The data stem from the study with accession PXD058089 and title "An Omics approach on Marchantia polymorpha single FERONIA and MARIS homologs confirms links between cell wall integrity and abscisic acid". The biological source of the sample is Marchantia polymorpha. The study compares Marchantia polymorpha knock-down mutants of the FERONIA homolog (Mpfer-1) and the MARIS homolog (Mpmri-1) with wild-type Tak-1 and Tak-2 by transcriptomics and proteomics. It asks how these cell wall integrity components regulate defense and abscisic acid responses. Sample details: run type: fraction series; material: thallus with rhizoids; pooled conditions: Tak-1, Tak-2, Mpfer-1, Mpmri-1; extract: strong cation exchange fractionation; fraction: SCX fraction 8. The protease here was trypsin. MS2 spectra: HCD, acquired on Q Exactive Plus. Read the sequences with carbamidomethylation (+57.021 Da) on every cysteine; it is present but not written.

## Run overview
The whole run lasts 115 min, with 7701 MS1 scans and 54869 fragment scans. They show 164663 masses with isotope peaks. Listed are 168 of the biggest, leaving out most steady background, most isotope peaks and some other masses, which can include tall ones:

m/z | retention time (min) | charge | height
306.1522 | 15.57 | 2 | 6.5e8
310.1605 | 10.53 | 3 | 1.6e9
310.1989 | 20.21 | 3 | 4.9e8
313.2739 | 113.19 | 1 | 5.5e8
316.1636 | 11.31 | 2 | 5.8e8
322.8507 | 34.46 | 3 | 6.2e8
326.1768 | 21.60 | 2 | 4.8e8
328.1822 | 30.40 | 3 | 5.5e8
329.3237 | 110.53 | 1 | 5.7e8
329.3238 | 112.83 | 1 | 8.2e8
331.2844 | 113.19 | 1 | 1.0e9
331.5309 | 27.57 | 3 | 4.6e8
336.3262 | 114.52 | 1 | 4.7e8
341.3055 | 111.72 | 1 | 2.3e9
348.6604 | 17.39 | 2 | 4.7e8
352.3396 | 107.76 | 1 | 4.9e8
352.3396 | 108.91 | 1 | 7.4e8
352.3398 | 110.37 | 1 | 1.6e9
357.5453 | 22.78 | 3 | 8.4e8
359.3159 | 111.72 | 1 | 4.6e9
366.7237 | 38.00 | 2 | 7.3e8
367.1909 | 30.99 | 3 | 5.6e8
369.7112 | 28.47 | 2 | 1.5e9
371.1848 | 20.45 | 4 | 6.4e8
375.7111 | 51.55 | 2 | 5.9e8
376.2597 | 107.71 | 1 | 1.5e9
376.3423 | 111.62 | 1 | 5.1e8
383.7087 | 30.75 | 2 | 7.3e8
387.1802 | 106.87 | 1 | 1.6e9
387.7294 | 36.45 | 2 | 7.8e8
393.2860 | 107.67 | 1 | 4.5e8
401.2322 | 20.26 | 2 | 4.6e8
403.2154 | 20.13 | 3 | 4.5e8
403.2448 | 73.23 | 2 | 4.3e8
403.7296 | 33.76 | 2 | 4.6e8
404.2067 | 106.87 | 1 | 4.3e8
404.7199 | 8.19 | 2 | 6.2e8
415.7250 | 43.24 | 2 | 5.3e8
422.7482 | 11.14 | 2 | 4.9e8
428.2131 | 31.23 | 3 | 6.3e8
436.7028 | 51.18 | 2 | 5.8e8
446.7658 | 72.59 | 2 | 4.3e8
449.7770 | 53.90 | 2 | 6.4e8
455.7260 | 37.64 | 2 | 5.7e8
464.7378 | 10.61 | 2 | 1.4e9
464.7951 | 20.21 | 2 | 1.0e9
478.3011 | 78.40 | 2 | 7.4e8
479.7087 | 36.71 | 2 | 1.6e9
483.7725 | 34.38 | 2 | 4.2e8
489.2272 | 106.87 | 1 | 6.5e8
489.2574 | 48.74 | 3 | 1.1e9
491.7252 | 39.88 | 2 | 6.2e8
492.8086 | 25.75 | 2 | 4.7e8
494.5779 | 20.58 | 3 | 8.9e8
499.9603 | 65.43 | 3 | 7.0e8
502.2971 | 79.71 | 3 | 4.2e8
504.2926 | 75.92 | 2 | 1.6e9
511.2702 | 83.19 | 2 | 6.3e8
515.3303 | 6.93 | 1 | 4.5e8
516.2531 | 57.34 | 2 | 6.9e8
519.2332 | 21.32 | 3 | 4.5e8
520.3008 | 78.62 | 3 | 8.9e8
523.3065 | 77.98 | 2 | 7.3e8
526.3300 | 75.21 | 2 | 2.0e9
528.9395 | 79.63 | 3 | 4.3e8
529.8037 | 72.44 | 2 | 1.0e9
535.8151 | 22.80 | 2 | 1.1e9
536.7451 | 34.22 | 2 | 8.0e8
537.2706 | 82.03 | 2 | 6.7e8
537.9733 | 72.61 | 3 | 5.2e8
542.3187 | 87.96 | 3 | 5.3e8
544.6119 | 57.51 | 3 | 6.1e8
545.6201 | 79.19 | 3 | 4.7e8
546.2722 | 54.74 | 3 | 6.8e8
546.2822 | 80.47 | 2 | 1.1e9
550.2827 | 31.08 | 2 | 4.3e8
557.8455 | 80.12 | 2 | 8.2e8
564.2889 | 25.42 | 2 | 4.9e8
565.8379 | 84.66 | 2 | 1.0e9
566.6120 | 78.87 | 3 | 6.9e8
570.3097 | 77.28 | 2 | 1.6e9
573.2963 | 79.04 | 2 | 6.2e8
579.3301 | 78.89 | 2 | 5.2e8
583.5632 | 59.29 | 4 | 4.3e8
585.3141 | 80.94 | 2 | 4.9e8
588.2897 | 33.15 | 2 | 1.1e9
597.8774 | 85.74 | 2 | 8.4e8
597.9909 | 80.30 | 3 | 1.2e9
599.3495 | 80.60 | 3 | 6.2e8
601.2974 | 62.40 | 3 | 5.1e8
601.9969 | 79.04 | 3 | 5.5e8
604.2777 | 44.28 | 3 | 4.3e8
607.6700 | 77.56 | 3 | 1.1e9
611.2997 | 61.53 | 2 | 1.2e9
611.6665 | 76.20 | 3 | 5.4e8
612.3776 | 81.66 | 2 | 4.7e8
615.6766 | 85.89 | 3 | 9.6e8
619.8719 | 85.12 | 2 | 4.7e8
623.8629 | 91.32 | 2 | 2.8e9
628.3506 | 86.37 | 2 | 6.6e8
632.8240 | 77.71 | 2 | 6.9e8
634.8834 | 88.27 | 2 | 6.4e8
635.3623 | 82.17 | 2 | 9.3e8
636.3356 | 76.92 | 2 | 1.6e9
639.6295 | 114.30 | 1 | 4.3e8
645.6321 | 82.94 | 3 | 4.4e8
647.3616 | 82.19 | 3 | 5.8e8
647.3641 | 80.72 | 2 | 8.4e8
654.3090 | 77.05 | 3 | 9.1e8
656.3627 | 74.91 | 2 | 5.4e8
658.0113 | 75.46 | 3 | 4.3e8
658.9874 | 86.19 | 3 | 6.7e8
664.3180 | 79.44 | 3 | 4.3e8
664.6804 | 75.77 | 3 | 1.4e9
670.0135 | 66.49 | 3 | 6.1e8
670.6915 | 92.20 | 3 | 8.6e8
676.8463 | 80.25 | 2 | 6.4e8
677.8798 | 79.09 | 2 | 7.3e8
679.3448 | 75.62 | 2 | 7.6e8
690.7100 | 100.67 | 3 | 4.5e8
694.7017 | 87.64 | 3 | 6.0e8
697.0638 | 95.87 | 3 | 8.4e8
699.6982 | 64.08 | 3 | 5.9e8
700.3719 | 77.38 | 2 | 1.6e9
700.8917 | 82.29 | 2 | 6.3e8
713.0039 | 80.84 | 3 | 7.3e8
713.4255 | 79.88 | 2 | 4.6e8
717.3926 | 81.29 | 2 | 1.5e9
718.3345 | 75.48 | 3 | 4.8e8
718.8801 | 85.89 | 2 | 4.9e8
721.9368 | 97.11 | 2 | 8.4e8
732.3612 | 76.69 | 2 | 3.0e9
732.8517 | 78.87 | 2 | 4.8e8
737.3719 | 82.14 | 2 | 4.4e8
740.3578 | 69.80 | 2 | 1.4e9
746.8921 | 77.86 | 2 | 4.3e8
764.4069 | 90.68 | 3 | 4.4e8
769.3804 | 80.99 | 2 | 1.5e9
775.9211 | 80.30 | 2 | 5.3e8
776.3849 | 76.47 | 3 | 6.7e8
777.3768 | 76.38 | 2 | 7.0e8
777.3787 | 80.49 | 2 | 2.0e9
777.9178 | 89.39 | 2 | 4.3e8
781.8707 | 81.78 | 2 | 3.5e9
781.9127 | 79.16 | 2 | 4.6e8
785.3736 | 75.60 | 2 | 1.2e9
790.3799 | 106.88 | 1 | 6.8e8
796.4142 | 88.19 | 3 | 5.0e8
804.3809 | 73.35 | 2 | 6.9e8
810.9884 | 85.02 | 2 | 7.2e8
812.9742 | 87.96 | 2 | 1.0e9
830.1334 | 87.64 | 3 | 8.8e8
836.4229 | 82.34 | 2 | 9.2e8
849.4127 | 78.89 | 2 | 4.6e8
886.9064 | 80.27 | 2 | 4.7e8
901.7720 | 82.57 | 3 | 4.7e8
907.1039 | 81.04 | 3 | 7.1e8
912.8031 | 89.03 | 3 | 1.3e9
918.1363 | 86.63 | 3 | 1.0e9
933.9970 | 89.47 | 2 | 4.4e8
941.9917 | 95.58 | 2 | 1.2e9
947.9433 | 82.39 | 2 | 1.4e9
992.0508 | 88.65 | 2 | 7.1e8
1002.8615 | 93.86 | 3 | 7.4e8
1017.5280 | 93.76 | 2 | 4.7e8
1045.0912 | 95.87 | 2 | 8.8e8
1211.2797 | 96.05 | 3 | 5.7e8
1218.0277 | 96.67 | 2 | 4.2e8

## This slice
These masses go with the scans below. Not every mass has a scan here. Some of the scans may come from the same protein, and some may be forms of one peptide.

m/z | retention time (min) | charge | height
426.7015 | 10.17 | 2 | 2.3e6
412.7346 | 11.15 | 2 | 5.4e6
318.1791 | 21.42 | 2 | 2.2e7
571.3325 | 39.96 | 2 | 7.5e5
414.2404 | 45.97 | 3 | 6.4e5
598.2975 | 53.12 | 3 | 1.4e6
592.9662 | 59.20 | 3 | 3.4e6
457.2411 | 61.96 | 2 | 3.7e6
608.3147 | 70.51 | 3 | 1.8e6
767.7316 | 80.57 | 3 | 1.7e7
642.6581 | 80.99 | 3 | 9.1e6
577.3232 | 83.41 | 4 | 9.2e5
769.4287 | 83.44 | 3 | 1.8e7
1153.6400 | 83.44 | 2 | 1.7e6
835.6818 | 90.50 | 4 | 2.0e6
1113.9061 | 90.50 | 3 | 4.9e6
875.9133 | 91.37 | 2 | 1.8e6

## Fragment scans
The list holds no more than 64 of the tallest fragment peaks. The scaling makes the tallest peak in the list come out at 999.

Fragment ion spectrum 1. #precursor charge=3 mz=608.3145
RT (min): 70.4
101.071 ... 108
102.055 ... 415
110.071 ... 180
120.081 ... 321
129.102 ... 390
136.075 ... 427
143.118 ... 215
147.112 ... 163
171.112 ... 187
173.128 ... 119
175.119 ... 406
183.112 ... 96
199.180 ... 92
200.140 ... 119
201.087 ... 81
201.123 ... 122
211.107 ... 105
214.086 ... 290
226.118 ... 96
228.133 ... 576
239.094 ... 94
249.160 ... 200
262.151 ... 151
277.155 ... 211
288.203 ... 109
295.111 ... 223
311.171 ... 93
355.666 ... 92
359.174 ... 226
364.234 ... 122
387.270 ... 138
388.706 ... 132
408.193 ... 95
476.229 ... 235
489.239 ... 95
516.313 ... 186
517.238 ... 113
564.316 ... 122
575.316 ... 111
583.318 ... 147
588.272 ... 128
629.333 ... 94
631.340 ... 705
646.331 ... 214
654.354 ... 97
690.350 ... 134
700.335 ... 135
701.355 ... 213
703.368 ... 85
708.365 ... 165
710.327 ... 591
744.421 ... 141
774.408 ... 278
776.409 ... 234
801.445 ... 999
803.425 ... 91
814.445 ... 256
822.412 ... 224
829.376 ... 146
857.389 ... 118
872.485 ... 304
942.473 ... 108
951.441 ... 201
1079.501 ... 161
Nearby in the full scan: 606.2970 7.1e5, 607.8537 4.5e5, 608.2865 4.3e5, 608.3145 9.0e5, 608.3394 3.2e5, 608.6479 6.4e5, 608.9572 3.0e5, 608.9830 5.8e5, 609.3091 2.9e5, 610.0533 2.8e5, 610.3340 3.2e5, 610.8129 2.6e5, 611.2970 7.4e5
Ion assignments: 175.12 (y1); 288.20 (y2); 387.27 (y3); 516.31 (y4); 631.34 (y5); 744.42 (y6); 801.45 (y7); 872.49 (y8); 364.23 (b3); 564.32 (b5); 311.17 (b6++); 708.37 (b7); 822.41 (b8); 476.23 (b9++); 1079.50 (b11); 690.35 (b7-H2O); 710.33 (b14-NH3++); 199.18 (a2); 143.12 (GL-CO internal); 171.11 (GL internal); 201.09 (AE internal); 102.06 (imm. E); 110.07 (imm. H)
Top candidate: LLHAEGSNEAGLDEVLR
Reliability: almost certain

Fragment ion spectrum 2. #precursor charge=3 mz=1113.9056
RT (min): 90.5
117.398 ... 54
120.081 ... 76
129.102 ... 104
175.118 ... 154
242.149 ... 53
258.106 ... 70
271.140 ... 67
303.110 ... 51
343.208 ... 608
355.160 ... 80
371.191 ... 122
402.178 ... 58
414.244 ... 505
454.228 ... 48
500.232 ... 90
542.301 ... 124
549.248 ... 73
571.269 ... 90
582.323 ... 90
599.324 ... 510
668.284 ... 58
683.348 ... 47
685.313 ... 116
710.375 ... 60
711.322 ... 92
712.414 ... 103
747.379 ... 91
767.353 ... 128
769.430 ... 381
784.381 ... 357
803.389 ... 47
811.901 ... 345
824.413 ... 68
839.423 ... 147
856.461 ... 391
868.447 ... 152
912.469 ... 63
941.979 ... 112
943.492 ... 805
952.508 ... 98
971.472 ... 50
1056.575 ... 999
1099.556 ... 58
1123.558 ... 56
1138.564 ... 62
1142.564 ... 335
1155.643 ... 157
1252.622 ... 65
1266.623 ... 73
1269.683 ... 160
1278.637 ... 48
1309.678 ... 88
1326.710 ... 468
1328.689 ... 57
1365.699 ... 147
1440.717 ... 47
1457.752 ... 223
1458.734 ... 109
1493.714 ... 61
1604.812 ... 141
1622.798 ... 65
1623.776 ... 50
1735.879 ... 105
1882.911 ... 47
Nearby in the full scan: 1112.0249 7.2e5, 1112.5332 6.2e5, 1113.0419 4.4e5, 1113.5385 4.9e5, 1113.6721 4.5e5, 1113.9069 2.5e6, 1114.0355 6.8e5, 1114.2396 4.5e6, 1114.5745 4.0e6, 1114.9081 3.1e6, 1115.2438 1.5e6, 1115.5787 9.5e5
Ion assignments: 175.12 (y1); 343.21 (y3); 414.24 (y4); 542.30 (y5); 599.32 (y6); 712.41 (y7); 769.43 (y8); 856.46 (y9); 943.49 (y10); 1056.58 (y11); 1155.64 (y12); 1269.68 (y13); 1326.71 (y14); 1457.75 (y15); 1604.81 (y16); 242.15 (b3); 371.19 (b4); 500.23 (b5); 571.27 (b6); 685.31 (b7); 784.38 (b8); 912.47 (b9); 1138.56 (b11); 1266.62 (b12); 1365.70 (b13); 683.35 (b13++); 747.38 (b14++); 1622.80 (b15); 811.90 (b15++); 1735.88 (b16); 868.45 (b16++); 941.98 (b17++); 1142.56 (b21++); 1309.68 (y14-NH3); 1440.72 (y15-NH3); 668.28 (b7-NH3); 767.35 (b8-NH3); 803.39 (b15-NH3++); 258.11 (EQ internal); 271.14 (GNV internal); 303.11 (MGN internal); 355.16 (PEQ internal); 402.18 (MGNV internal); 454.23 (PEQV internal); 120.08 (imm. F)
Top candidate: AAVEEANVKPEQVQELFMGNVLSSGLGQAPAR
Reliability: almost certain

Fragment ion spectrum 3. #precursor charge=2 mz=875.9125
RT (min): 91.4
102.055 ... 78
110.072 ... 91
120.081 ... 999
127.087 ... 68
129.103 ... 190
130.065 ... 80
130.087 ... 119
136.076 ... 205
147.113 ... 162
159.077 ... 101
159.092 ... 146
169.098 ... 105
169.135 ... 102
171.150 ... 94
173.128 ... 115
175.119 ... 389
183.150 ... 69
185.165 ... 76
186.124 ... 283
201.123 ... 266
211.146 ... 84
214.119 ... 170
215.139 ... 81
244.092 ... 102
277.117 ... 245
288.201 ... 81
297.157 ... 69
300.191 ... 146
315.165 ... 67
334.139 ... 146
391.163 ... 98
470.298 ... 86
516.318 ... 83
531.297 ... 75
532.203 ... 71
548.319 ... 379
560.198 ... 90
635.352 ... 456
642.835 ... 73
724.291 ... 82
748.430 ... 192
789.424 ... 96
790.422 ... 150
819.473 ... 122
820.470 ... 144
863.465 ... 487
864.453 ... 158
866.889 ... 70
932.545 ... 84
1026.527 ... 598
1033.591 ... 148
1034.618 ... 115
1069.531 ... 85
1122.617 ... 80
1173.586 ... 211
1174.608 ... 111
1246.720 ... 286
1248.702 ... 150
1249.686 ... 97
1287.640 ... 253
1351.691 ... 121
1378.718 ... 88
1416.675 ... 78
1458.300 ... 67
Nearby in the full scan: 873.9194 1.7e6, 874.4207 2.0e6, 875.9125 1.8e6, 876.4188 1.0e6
Ion assignments: 175.12 (y1); 288.20 (y2); 548.32 (y4); 635.35 (y5); 748.43 (y6); 863.47 (y7); 1026.53 (y8); 1173.59 (y9); 1287.64 (y10); 1416.68 (y11); 334.14 (b3); 724.29 (b6); 531.30 (y4-NH3); 560.20 (b5-NH3); 159.08 (a2); 866.89 (parent-NH3++); 173.13 (LS-CO internal); 201.12 (LS internal); 244.09 (EN internal); 277.12 (FE internal); 391.16 (FEN internal); 102.06 (imm. E); 120.08 (imm. F); 136.08 (imm. Y)
Top candidate: ADFENFYDLSPYLR picked at isotope +1
Reliability: almost certain

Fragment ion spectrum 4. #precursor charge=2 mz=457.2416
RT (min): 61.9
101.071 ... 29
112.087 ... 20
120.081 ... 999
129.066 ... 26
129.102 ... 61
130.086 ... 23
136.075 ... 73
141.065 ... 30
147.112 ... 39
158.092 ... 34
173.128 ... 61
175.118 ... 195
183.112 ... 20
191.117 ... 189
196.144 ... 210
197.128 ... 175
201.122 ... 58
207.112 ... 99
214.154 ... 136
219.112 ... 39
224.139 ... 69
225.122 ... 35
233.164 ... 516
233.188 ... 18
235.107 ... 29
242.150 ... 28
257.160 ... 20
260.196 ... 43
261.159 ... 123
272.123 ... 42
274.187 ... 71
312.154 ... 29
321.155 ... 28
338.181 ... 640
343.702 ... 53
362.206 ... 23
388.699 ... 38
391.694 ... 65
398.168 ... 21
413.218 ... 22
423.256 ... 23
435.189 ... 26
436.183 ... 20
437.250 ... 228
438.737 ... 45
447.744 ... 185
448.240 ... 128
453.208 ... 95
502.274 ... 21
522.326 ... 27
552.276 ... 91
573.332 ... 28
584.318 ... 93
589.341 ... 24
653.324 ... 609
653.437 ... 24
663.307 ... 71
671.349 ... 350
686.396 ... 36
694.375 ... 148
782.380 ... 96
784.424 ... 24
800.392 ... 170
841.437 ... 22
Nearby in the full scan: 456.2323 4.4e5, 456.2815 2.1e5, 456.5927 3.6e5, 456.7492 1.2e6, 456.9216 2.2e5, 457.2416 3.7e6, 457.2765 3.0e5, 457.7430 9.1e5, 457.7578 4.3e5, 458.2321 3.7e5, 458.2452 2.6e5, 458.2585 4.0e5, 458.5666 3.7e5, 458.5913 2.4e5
Ion assignments: 175.12 (y1); 338.18 (y2); 453.21 (y3); 552.28 (y4); 653.32 (y5); 800.39 (y6); 261.16 (b2); 362.21 (b3); 158.09 (y1-NH3); 321.16 (y2-NH3); 436.18 (y3-NH3); 782.38 (y6-H2O); 391.69 (y6-H2O++); 233.16 (a2); 448.24 (parent-H2O++); 173.13 (TV-CO internal); 183.11 (TV-H2O internal); 201.12 (TV internal); 112.09 (imm. R-NH3); 120.08 (imm. F); 136.08 (imm. Y)
Top candidate: LFTVDYR
Reliability: almost certain

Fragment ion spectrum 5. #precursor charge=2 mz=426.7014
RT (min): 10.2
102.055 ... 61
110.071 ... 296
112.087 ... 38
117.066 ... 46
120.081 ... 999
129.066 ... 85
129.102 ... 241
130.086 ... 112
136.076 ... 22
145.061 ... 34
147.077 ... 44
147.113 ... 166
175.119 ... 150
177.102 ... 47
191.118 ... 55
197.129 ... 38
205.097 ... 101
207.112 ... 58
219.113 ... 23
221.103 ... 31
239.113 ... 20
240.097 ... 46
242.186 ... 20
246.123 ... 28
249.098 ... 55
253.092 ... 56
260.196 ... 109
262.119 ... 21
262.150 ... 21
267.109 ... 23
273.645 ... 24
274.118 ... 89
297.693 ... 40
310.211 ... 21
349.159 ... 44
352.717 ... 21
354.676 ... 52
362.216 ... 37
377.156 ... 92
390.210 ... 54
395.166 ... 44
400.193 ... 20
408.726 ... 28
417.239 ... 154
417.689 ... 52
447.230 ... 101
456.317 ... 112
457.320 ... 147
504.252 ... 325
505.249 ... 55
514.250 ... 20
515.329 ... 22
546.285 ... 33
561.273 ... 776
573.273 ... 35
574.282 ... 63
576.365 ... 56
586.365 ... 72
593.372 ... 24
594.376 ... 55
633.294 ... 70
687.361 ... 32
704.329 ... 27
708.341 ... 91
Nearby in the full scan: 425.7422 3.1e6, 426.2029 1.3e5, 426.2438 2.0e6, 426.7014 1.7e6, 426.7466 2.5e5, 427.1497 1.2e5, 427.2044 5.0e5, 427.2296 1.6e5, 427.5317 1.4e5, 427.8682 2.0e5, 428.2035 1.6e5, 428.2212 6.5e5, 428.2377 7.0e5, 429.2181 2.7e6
Ion assignments: 175.12 (y1); 262.15 (y2); 390.21 (y4); 447.23 (y5); 504.25 (y6); 561.27 (y7); 708.34 (y8); 354.68 (y8++); 145.06 (b2); 274.12 (b3-H2O); 117.07 (a2); 129.07 (GA internal); 177.10 (FG-CO internal); 205.10 (FG internal); 262.12 (FGG internal); 112.09 (imm. R-NH3); 120.08 (imm. F)
Top candidate: GSFGGGGASR
Reliability: almost certain

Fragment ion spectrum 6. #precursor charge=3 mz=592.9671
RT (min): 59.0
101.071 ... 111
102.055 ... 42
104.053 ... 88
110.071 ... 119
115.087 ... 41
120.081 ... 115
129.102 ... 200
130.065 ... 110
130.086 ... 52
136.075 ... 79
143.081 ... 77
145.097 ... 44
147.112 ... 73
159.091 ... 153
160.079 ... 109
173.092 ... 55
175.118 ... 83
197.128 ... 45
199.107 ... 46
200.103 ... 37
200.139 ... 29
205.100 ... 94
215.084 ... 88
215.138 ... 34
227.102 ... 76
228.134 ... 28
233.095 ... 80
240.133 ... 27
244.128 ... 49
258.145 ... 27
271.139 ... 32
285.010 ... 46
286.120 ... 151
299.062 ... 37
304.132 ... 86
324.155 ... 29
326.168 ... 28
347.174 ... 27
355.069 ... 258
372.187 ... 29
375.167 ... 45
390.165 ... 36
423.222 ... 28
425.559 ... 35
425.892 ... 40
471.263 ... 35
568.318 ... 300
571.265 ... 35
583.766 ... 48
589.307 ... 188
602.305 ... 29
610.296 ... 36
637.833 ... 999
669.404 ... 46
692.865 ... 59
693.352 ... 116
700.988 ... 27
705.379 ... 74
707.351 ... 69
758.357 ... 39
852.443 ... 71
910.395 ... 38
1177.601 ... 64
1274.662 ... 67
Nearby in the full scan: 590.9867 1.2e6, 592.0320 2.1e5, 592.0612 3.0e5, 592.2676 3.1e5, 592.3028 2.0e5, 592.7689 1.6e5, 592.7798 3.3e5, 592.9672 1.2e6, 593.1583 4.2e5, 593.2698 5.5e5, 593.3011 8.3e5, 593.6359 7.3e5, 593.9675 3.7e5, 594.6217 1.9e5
Ion assignments: 175.12 (y1); 471.26 (y4); 568.32 (y5); 705.38 (y6); 852.44 (y7); 1177.60 (y10); 589.31 (y10++); 1274.66 (y11); 637.83 (y11++); 233.10 (b2); 304.13 (b3); 375.17 (b4); 692.87 (y12-H2O++); 693.35 (y12-NH3++); 215.08 (b2-H2O); 286.12 (b3-H2O); 205.10 (a2); 347.17 (a4); 115.09 (AA-CO internal); 143.08 (AA internal); 145.10 (TA-CO internal); 173.09 (TA internal); 199.11 (PE-CO internal); 200.10 (AQ internal); 227.10 (PE internal); 244.13 (TAA internal); 271.14 (AAQ internal); 324.16 (PPE internal); 326.17 (PEV internal); 372.19 (TAAQ internal); 423.22 (PPEV internal); 610.30 (PEVFH internal); 707.35 (PPEVFH internal); 101.07 (imm. Q); 102.06 (imm. E); 104.05 (imm. M); 110.07 (imm. H); 120.08 (imm. F)
Top candidate: MTAAQPPEVFHPPAQR
Reliability: almost certain

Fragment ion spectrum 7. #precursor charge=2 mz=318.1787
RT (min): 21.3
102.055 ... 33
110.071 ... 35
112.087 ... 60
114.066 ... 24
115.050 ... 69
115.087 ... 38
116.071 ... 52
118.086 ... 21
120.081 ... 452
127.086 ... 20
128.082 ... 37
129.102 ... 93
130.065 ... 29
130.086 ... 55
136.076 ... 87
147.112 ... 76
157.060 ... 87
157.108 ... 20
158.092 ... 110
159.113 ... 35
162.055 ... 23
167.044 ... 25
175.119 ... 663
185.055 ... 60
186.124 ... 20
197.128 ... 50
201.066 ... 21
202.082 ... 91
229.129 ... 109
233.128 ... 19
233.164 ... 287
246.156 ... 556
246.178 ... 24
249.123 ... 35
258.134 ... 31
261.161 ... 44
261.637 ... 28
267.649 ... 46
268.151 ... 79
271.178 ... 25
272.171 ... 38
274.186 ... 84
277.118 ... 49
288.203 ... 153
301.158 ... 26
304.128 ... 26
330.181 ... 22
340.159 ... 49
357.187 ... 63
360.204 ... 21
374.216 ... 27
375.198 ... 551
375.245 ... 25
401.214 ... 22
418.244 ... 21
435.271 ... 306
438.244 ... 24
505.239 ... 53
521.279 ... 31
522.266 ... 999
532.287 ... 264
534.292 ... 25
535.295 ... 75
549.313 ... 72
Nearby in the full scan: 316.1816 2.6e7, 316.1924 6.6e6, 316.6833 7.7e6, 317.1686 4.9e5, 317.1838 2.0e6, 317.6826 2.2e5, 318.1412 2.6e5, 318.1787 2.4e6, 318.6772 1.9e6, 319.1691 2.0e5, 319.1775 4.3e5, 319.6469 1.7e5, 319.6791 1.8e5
Ion assignments: 147.11 (y1); 522.27 (y6); 261.64 (y6++); 261.16 (b2); 375.20 (b4); 129.10 (y1-H2O); 130.09 (y1-NH3); 186.12 (y2-H2O); 505.24 (y6-NH3); 233.16 (a2); 120.08 (imm. F)
Top candidate: IFGGGGK
Reliability: about even

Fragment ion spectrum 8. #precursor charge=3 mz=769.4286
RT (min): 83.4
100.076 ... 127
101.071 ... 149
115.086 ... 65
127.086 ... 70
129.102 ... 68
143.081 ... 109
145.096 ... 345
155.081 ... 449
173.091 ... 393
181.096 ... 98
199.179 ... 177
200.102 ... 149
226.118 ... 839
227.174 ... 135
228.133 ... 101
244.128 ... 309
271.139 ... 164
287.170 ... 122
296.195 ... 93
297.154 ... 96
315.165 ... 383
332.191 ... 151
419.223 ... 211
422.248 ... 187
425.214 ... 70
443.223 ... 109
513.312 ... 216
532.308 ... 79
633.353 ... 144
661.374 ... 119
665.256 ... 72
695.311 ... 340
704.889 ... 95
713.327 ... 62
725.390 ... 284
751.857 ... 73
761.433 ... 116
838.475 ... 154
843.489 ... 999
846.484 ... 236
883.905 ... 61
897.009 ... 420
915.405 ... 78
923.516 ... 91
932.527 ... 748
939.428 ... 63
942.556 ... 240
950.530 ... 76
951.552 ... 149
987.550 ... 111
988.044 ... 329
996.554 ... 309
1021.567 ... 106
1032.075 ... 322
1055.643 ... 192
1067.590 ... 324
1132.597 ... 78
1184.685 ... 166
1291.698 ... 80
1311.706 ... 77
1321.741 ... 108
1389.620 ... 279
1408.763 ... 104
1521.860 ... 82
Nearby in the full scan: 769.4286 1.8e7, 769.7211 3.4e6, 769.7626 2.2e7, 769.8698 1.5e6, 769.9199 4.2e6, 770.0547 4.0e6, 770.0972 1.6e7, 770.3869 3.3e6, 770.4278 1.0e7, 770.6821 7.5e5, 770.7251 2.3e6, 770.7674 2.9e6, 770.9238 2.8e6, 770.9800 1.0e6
Ion assignments: 332.19 (y3); 419.22 (y4); 532.31 (y5); 633.35 (y6); 843.49 (y8); 422.25 (y8++); 942.56 (y9); 1055.64 (y10); 1184.69 (y11); 1321.74 (y12); 661.37 (y12++); 1408.76 (y13); 704.89 (y13++); 1521.86 (y14); 761.43 (y14++); 846.48 (y16++); 897.01 (y17++); 932.53 (y18++); 996.55 (y19++); 1032.08 (y20++); 1067.59 (y21++); 173.09 (b2); 244.13 (b3); 315.17 (b4); 443.22 (b5); 988.04 (b20++); 129.10 (y1-H2O); 923.52 (y18-H2O++); 987.55 (y19-H2O++); 155.08 (b2-H2O); 226.12 (b3-H2O); 297.15 (b4-H2O); 425.21 (b5-H2O); 145.10 (a2); 287.17 (a4); 115.09 (AA-CO internal); 143.08 (AA internal); 199.18 (IL-CO internal); 200.10 (AQ internal); 227.17 (IL internal); 271.14 (AAQ internal); 101.07 (imm. Q)
Top candidate: ATAAQATGILSHEIVPLTISGQK
Reliability: almost certain

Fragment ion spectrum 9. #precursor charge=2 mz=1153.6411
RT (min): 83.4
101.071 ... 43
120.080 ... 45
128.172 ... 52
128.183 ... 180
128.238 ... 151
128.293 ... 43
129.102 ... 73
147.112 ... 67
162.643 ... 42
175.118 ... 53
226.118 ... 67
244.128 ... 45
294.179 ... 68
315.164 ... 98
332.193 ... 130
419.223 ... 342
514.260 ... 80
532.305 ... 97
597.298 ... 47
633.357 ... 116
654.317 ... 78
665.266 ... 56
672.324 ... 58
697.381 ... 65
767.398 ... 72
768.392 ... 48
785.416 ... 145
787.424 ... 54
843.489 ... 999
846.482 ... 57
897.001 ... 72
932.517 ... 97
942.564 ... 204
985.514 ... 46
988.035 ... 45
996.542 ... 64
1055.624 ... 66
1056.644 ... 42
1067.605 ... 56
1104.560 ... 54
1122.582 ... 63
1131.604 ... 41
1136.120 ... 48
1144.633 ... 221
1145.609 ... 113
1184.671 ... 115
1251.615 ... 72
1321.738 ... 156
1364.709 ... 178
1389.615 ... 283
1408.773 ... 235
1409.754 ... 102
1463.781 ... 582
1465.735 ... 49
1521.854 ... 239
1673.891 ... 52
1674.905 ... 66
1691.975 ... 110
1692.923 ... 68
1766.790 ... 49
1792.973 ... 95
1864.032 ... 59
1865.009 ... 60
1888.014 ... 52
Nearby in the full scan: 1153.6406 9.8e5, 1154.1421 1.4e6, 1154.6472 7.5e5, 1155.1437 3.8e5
The same neutral mass as scan 8, in a different charge state and at about the same time. Recurring here: that scan's y12, y13, y14, y16++, y17++, y18++, y19++ and y21++.
Ion assignments: 147.11 (y1); 332.19 (y3); 419.22 (y4); 532.31 (y5); 633.36 (y6); 843.49 (y8); 942.56 (y9); 1055.62 (y10); 1184.67 (y11); 1321.74 (y12); 1408.77 (y13); 1521.85 (y14); 1691.98 (y16); 846.48 (y16++); 1792.97 (y17); 897.00 (y17++); 1864.03 (y18); 932.52 (y18++); 996.54 (y19++); 1067.61 (y21++); 244.13 (b3); 315.16 (b4); 514.26 (b6); 672.32 (b8); 785.42 (b9); 985.51 (b11); 1122.58 (b12); 1251.62 (b13); 1364.71 (b14); 1463.78 (b15); 1673.89 (b17); 1888.01 (b19); 988.04 (b20++); 129.10 (y1-H2O); 1674.91 (y16-NH3); 226.12 (b3-H2O); 597.30 (b7-H2O); 654.32 (b8-H2O); 767.40 (b9-H2O); 768.39 (b9-NH3); 1104.56 (b12-H2O); 1144.63 (parent-H2O++); 101.07 (imm. Q)
Top candidate: ATAAQATGILSHEIVPLTISGQK
Reliability: almost certain

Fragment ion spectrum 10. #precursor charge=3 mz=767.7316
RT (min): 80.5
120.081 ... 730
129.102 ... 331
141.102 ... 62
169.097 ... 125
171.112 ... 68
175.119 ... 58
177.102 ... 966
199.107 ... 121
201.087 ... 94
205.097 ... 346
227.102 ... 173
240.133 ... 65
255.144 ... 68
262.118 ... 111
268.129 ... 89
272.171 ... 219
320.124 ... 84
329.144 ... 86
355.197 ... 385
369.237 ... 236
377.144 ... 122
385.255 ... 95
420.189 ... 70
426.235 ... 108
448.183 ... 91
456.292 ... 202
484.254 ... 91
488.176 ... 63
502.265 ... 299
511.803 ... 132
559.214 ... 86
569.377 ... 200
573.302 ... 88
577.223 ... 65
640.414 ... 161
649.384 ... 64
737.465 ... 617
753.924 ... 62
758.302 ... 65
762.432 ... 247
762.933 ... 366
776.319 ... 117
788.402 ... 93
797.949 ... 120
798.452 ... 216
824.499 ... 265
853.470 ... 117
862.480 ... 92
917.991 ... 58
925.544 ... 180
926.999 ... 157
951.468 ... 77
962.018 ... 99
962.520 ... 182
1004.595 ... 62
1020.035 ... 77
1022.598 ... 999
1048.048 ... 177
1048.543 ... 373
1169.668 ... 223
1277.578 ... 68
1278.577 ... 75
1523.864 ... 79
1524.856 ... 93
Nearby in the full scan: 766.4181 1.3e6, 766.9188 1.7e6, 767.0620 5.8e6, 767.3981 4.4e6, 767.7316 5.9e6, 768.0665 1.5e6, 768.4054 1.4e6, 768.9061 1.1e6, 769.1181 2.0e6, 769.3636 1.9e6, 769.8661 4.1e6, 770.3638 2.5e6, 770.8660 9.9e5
Ion assignments: 175.12 (y1); 272.17 (y2); 385.26 (y3); 456.29 (y4); 569.38 (y5); 640.41 (y6); 737.47 (y7); 369.24 (y7++); 824.50 (y8); 925.54 (y9); 1022.60 (y10); 511.80 (y10++); 1169.67 (y11); 649.38 (y12++); 1523.86 (y14); 762.43 (y14++); 797.95 (y15++); 962.02 (y18++); 1048.05 (y20++); 205.10 (b2); 262.12 (b3); 377.14 (b4); 448.18 (b5); 577.22 (b6); 776.32 (b8); 1277.58 (b12); 255.14 (y2-NH3); 1004.60 (y10-H2O); 753.92 (y14-NH3++); 853.47 (y16-NH3++); 917.99 (y17-NH3++); 559.21 (b6-H2O); 758.30 (b8-H2O); 177.10 (a2); 420.19 (a5); 141.10 (AP-CO internal); 169.10 (AP internal); 171.11 (PT-CO internal); 199.11 (PT internal); 201.09 (AE internal); 227.10 (PE internal); 320.12 (FGD internal); 329.14 (AEQ internal); 355.20 (PEK internal); 426.24 (APEK internal); 502.27 (PEKF internal); 120.08 (imm. F); 762.93 (y14++ isotope); 798.45 (y15++ isotope); 962.52 (y18++ isotope); 1048.54 (y20++ isotope); 1278.58 (b12 isotope); 1524.86 (y14 isotope)
Top candidate: GFGDAEQAPEKFPTSPALAIPR picked at isotope +2
Reliability: almost certain

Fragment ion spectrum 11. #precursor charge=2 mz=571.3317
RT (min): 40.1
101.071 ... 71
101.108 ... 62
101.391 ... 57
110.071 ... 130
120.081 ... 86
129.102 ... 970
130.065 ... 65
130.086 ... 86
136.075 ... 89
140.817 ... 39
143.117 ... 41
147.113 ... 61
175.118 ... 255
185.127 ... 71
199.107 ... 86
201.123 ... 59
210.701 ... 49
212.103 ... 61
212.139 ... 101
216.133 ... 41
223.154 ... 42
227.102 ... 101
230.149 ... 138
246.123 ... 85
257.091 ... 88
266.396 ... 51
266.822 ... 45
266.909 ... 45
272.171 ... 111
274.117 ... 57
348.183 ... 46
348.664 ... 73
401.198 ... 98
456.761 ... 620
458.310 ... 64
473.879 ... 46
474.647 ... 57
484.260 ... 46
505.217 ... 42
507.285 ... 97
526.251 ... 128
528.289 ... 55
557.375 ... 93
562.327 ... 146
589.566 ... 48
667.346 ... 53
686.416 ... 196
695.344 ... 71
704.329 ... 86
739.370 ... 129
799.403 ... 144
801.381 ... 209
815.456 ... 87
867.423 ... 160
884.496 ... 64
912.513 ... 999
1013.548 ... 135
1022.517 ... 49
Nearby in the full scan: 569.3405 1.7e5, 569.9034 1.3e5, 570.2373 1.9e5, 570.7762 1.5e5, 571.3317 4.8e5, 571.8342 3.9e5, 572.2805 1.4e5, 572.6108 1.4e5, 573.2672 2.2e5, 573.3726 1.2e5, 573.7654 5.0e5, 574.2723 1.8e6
Ion assignments: 175.12 (y1); 458.31 (y4); 557.38 (y5); 686.42 (y6); 815.46 (y7); 912.51 (y8); 456.76 (y8++); 1013.55 (y9); 507.29 (y9++); 230.15 (b2); 212.14 (b2-H2O); 101.11 (a1); 562.33 (parent-H2O++); 199.11 (TP internal); 227.10 (PE internal); 526.25 (PEEVA internal)
Top candidate: KTPEEVAVLR
Reliability: almost certain

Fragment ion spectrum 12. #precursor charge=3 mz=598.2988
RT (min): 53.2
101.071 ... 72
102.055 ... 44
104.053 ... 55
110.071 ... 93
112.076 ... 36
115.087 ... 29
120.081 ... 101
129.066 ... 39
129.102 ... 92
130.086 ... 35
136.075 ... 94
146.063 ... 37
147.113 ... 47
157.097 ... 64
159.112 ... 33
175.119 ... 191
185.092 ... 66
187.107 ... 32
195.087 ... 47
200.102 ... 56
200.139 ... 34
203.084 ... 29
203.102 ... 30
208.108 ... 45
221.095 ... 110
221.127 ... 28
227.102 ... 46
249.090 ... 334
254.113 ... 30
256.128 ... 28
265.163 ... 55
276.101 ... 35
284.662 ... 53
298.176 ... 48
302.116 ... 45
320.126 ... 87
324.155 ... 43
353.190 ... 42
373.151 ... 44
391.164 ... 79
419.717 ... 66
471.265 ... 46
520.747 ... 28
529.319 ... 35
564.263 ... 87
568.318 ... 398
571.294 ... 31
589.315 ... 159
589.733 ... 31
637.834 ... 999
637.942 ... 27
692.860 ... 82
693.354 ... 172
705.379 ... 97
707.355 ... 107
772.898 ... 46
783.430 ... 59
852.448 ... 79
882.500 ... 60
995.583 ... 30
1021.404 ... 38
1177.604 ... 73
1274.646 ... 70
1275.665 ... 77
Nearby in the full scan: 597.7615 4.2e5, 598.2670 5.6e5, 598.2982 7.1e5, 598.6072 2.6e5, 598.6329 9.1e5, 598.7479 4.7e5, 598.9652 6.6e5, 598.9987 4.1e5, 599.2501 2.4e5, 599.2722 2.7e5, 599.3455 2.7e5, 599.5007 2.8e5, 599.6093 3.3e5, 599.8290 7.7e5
Relative to scan 6, the neutral mass is about 16.00 Da heavier. Shared peaks include that scan's y4, y5, y6, y7, y10, y10++, y11 and y11++. Shifted by that mass: that scan's b2 to 249.09, b3 to 320.13, b4 to 391.16.
Ion assignments: 175.12 (y1); 471.27 (y4); 568.32 (y5); 284.66 (y5++); 705.38 (y6); 353.19 (y6++); 852.45 (y7); 1177.60 (y10); 589.32 (y10++); 1274.65 (y11); 637.83 (y11++); 772.90 (y14++); 249.09 (b2); 320.13 (b3); 391.16 (b4); 692.86 (y12-H2O++); 693.35 (y12-NH3++); 185.09 (b2-CH4SO); 256.13 (b3-CH4SO); 302.12 (b3-H2O); 373.15 (b4-H2O); 221.10 (a2); 200.10 (AQ internal); 227.10 (PE internal); 324.16 (PPE internal); 101.07 (imm. Q); 102.06 (imm. E); 104.05 (imm. M); 110.07 (imm. H); 120.08 (imm. F)
Top candidate: M(ox)TAAQPPEVFHPPAQR
Reliability: almost certain

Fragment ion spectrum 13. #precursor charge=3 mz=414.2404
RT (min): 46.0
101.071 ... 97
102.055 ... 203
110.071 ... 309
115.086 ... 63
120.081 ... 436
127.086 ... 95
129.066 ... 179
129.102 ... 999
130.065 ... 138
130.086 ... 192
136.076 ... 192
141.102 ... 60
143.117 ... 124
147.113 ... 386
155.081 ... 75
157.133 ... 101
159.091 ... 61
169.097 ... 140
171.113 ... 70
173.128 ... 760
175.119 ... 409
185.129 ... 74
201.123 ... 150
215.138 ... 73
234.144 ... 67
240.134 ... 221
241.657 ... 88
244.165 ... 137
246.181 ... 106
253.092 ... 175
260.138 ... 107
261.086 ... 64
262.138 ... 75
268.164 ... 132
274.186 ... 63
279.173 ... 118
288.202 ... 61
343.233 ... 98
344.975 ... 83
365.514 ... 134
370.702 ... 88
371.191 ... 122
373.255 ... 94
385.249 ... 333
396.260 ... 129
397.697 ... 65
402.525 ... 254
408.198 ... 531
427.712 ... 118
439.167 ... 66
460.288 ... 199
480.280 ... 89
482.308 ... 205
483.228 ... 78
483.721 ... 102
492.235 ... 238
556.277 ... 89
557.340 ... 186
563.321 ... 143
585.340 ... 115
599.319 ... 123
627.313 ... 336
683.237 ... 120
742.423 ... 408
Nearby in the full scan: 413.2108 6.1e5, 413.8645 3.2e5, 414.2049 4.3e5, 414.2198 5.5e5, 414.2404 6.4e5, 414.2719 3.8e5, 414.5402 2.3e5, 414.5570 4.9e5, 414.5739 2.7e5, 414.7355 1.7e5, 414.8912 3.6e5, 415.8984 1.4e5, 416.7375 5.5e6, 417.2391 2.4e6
Ion assignments: 175.12 (y1); 288.20 (y2); 482.31 (y4); 241.66 (y4++); 742.42 (y6); 585.34 (y10++); 129.07 (b2); 371.19 (b4); 101.07 (a2); 102.06 (imm. E); 136.08 (imm. Y)
Top candidate: AGLEKPYPPIR
Reliability: almost certain

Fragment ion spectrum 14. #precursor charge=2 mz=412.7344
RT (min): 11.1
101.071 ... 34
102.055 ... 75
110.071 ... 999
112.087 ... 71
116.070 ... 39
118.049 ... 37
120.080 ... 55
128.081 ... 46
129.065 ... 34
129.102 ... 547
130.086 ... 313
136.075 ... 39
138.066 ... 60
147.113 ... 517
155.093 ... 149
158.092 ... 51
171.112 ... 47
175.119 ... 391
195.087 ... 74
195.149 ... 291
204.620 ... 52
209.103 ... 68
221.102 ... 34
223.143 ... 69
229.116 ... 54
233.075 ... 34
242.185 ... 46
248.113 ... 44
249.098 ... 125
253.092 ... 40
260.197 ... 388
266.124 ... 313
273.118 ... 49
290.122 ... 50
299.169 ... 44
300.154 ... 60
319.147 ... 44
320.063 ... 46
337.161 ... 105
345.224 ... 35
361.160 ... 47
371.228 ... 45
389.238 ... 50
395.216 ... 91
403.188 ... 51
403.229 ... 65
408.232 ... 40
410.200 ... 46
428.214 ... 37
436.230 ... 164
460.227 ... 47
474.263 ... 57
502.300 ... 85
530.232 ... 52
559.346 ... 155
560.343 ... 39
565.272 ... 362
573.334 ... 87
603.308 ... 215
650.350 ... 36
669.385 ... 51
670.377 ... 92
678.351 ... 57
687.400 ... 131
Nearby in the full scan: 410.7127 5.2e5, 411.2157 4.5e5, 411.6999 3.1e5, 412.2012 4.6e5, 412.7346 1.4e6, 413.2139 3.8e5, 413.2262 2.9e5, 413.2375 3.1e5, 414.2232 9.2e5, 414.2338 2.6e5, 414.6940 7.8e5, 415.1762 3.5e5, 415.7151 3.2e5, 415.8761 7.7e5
Ion assignments: 147.11 (y1); 260.20 (y2); 389.24 (y3); 559.35 (y5); 687.40 (y6); 266.12 (b2); 337.16 (b3); 436.23 (b4); 565.27 (b5); 678.35 (b6); 129.10 (y1-H2O); 130.09 (y1-NH3); 242.19 (y2-H2O); 371.23 (y3-H2O); 670.38 (y6-NH3); 248.11 (b2-H2O); 249.10 (b2-NH3); 319.15 (b3-H2O); 408.23 (a4); 171.11 (AV internal); 229.12 (VE internal); 299.17 (QAV internal); 300.15 (AVE internal); 428.21 (QAVE internal); 101.07 (imm. Q); 102.06 (imm. E); 110.07 (imm. H)
Top candidate: HQAVELK
Reliability: almost certain

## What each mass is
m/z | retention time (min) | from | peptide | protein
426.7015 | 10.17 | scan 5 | GSFGGGGASR | 2'-phosphotransferase (A0A176WAP8)
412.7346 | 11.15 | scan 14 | HQAVELK | 2'-phosphotransferase (A0A176WAP8)
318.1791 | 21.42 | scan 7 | IFGGGGK (uncertain) | Lipoxygenase (A0A176WF32), if the peptide is right
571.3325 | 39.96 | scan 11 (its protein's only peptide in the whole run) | KTPEEVAVLR | Brix domain-containing protein (A0AAF6BP19) (rests on one peptide)
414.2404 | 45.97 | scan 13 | AGLEKPYPPIR | 2'-phosphotransferase (A0A176WAP8)
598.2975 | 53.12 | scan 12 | M(ox)TAAQPPEVFHPPAQR | 2'-phosphotransferase (A0A176WAP8)
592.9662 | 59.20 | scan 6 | MTAAQPPEVFHPPAQR | 2'-phosphotransferase (A0A176WAP8)
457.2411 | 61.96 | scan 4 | LFTVDYR | Lipoxygenase (A0A176WF32)
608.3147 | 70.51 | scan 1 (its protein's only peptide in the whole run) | LLHAEGSNEAGLDEVLR | DELLA protein (A0A176WMQ0) (rests on one peptide)
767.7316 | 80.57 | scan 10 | GFGDAEQAPEKFPTSPALAIPR picked at isotope +2 | acetyl-CoA C-acetyltransferase (A0AAF6BIE1)
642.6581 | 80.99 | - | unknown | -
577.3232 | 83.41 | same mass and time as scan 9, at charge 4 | ATAAQATGILSHEIVPLTISGQK | acetyl-CoA C-acetyltransferase (A0AAF6BIE1)
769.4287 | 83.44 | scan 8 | ATAAQATGILSHEIVPLTISGQK | acetyl-CoA C-acetyltransferase (A0AAF6BIE1)
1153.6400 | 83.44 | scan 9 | ATAAQATGILSHEIVPLTISGQK | acetyl-CoA C-acetyltransferase (A0AAF6BIE1)
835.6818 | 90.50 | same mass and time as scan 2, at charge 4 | AAVEEANVKPEQVQELFMGNVLSSGLGQAPAR | acetyl-CoA C-acetyltransferase (A0AAF6BIE1)
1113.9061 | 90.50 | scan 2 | AAVEEANVKPEQVQELFMGNVLSSGLGQAPAR | acetyl-CoA C-acetyltransferase (A0AAF6BIE1)
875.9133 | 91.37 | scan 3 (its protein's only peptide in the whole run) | ADFENFYDLSPYLR picked at isotope +1 | DELLA protein (A0A176WMQ0) (rests on one peptide)

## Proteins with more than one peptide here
- Scans 1 and 3: 2 peptides of DELLA protein (AXG93_4875s1370, A0A176WMQ0). These scans cover residues 569-582 and 681-697 of its 852 residues.
- Scans 2, 8, 9 and 10: 3 peptides of acetyl-CoA C-acetyltransferase (Mp_5g14630, A0AAF6BIE1). These scans cover residues 66-97, 216-238 and 307-328 of its 441 residues.
- Scans 5, 6, 12, 13 and 14: 4 peptides of 2'-phosphotransferase (AXG93_1112s1370, A0A176WAP8). These scans cover residues 79-88, 162-172, 204-219 and 373-379 of its 562 residues.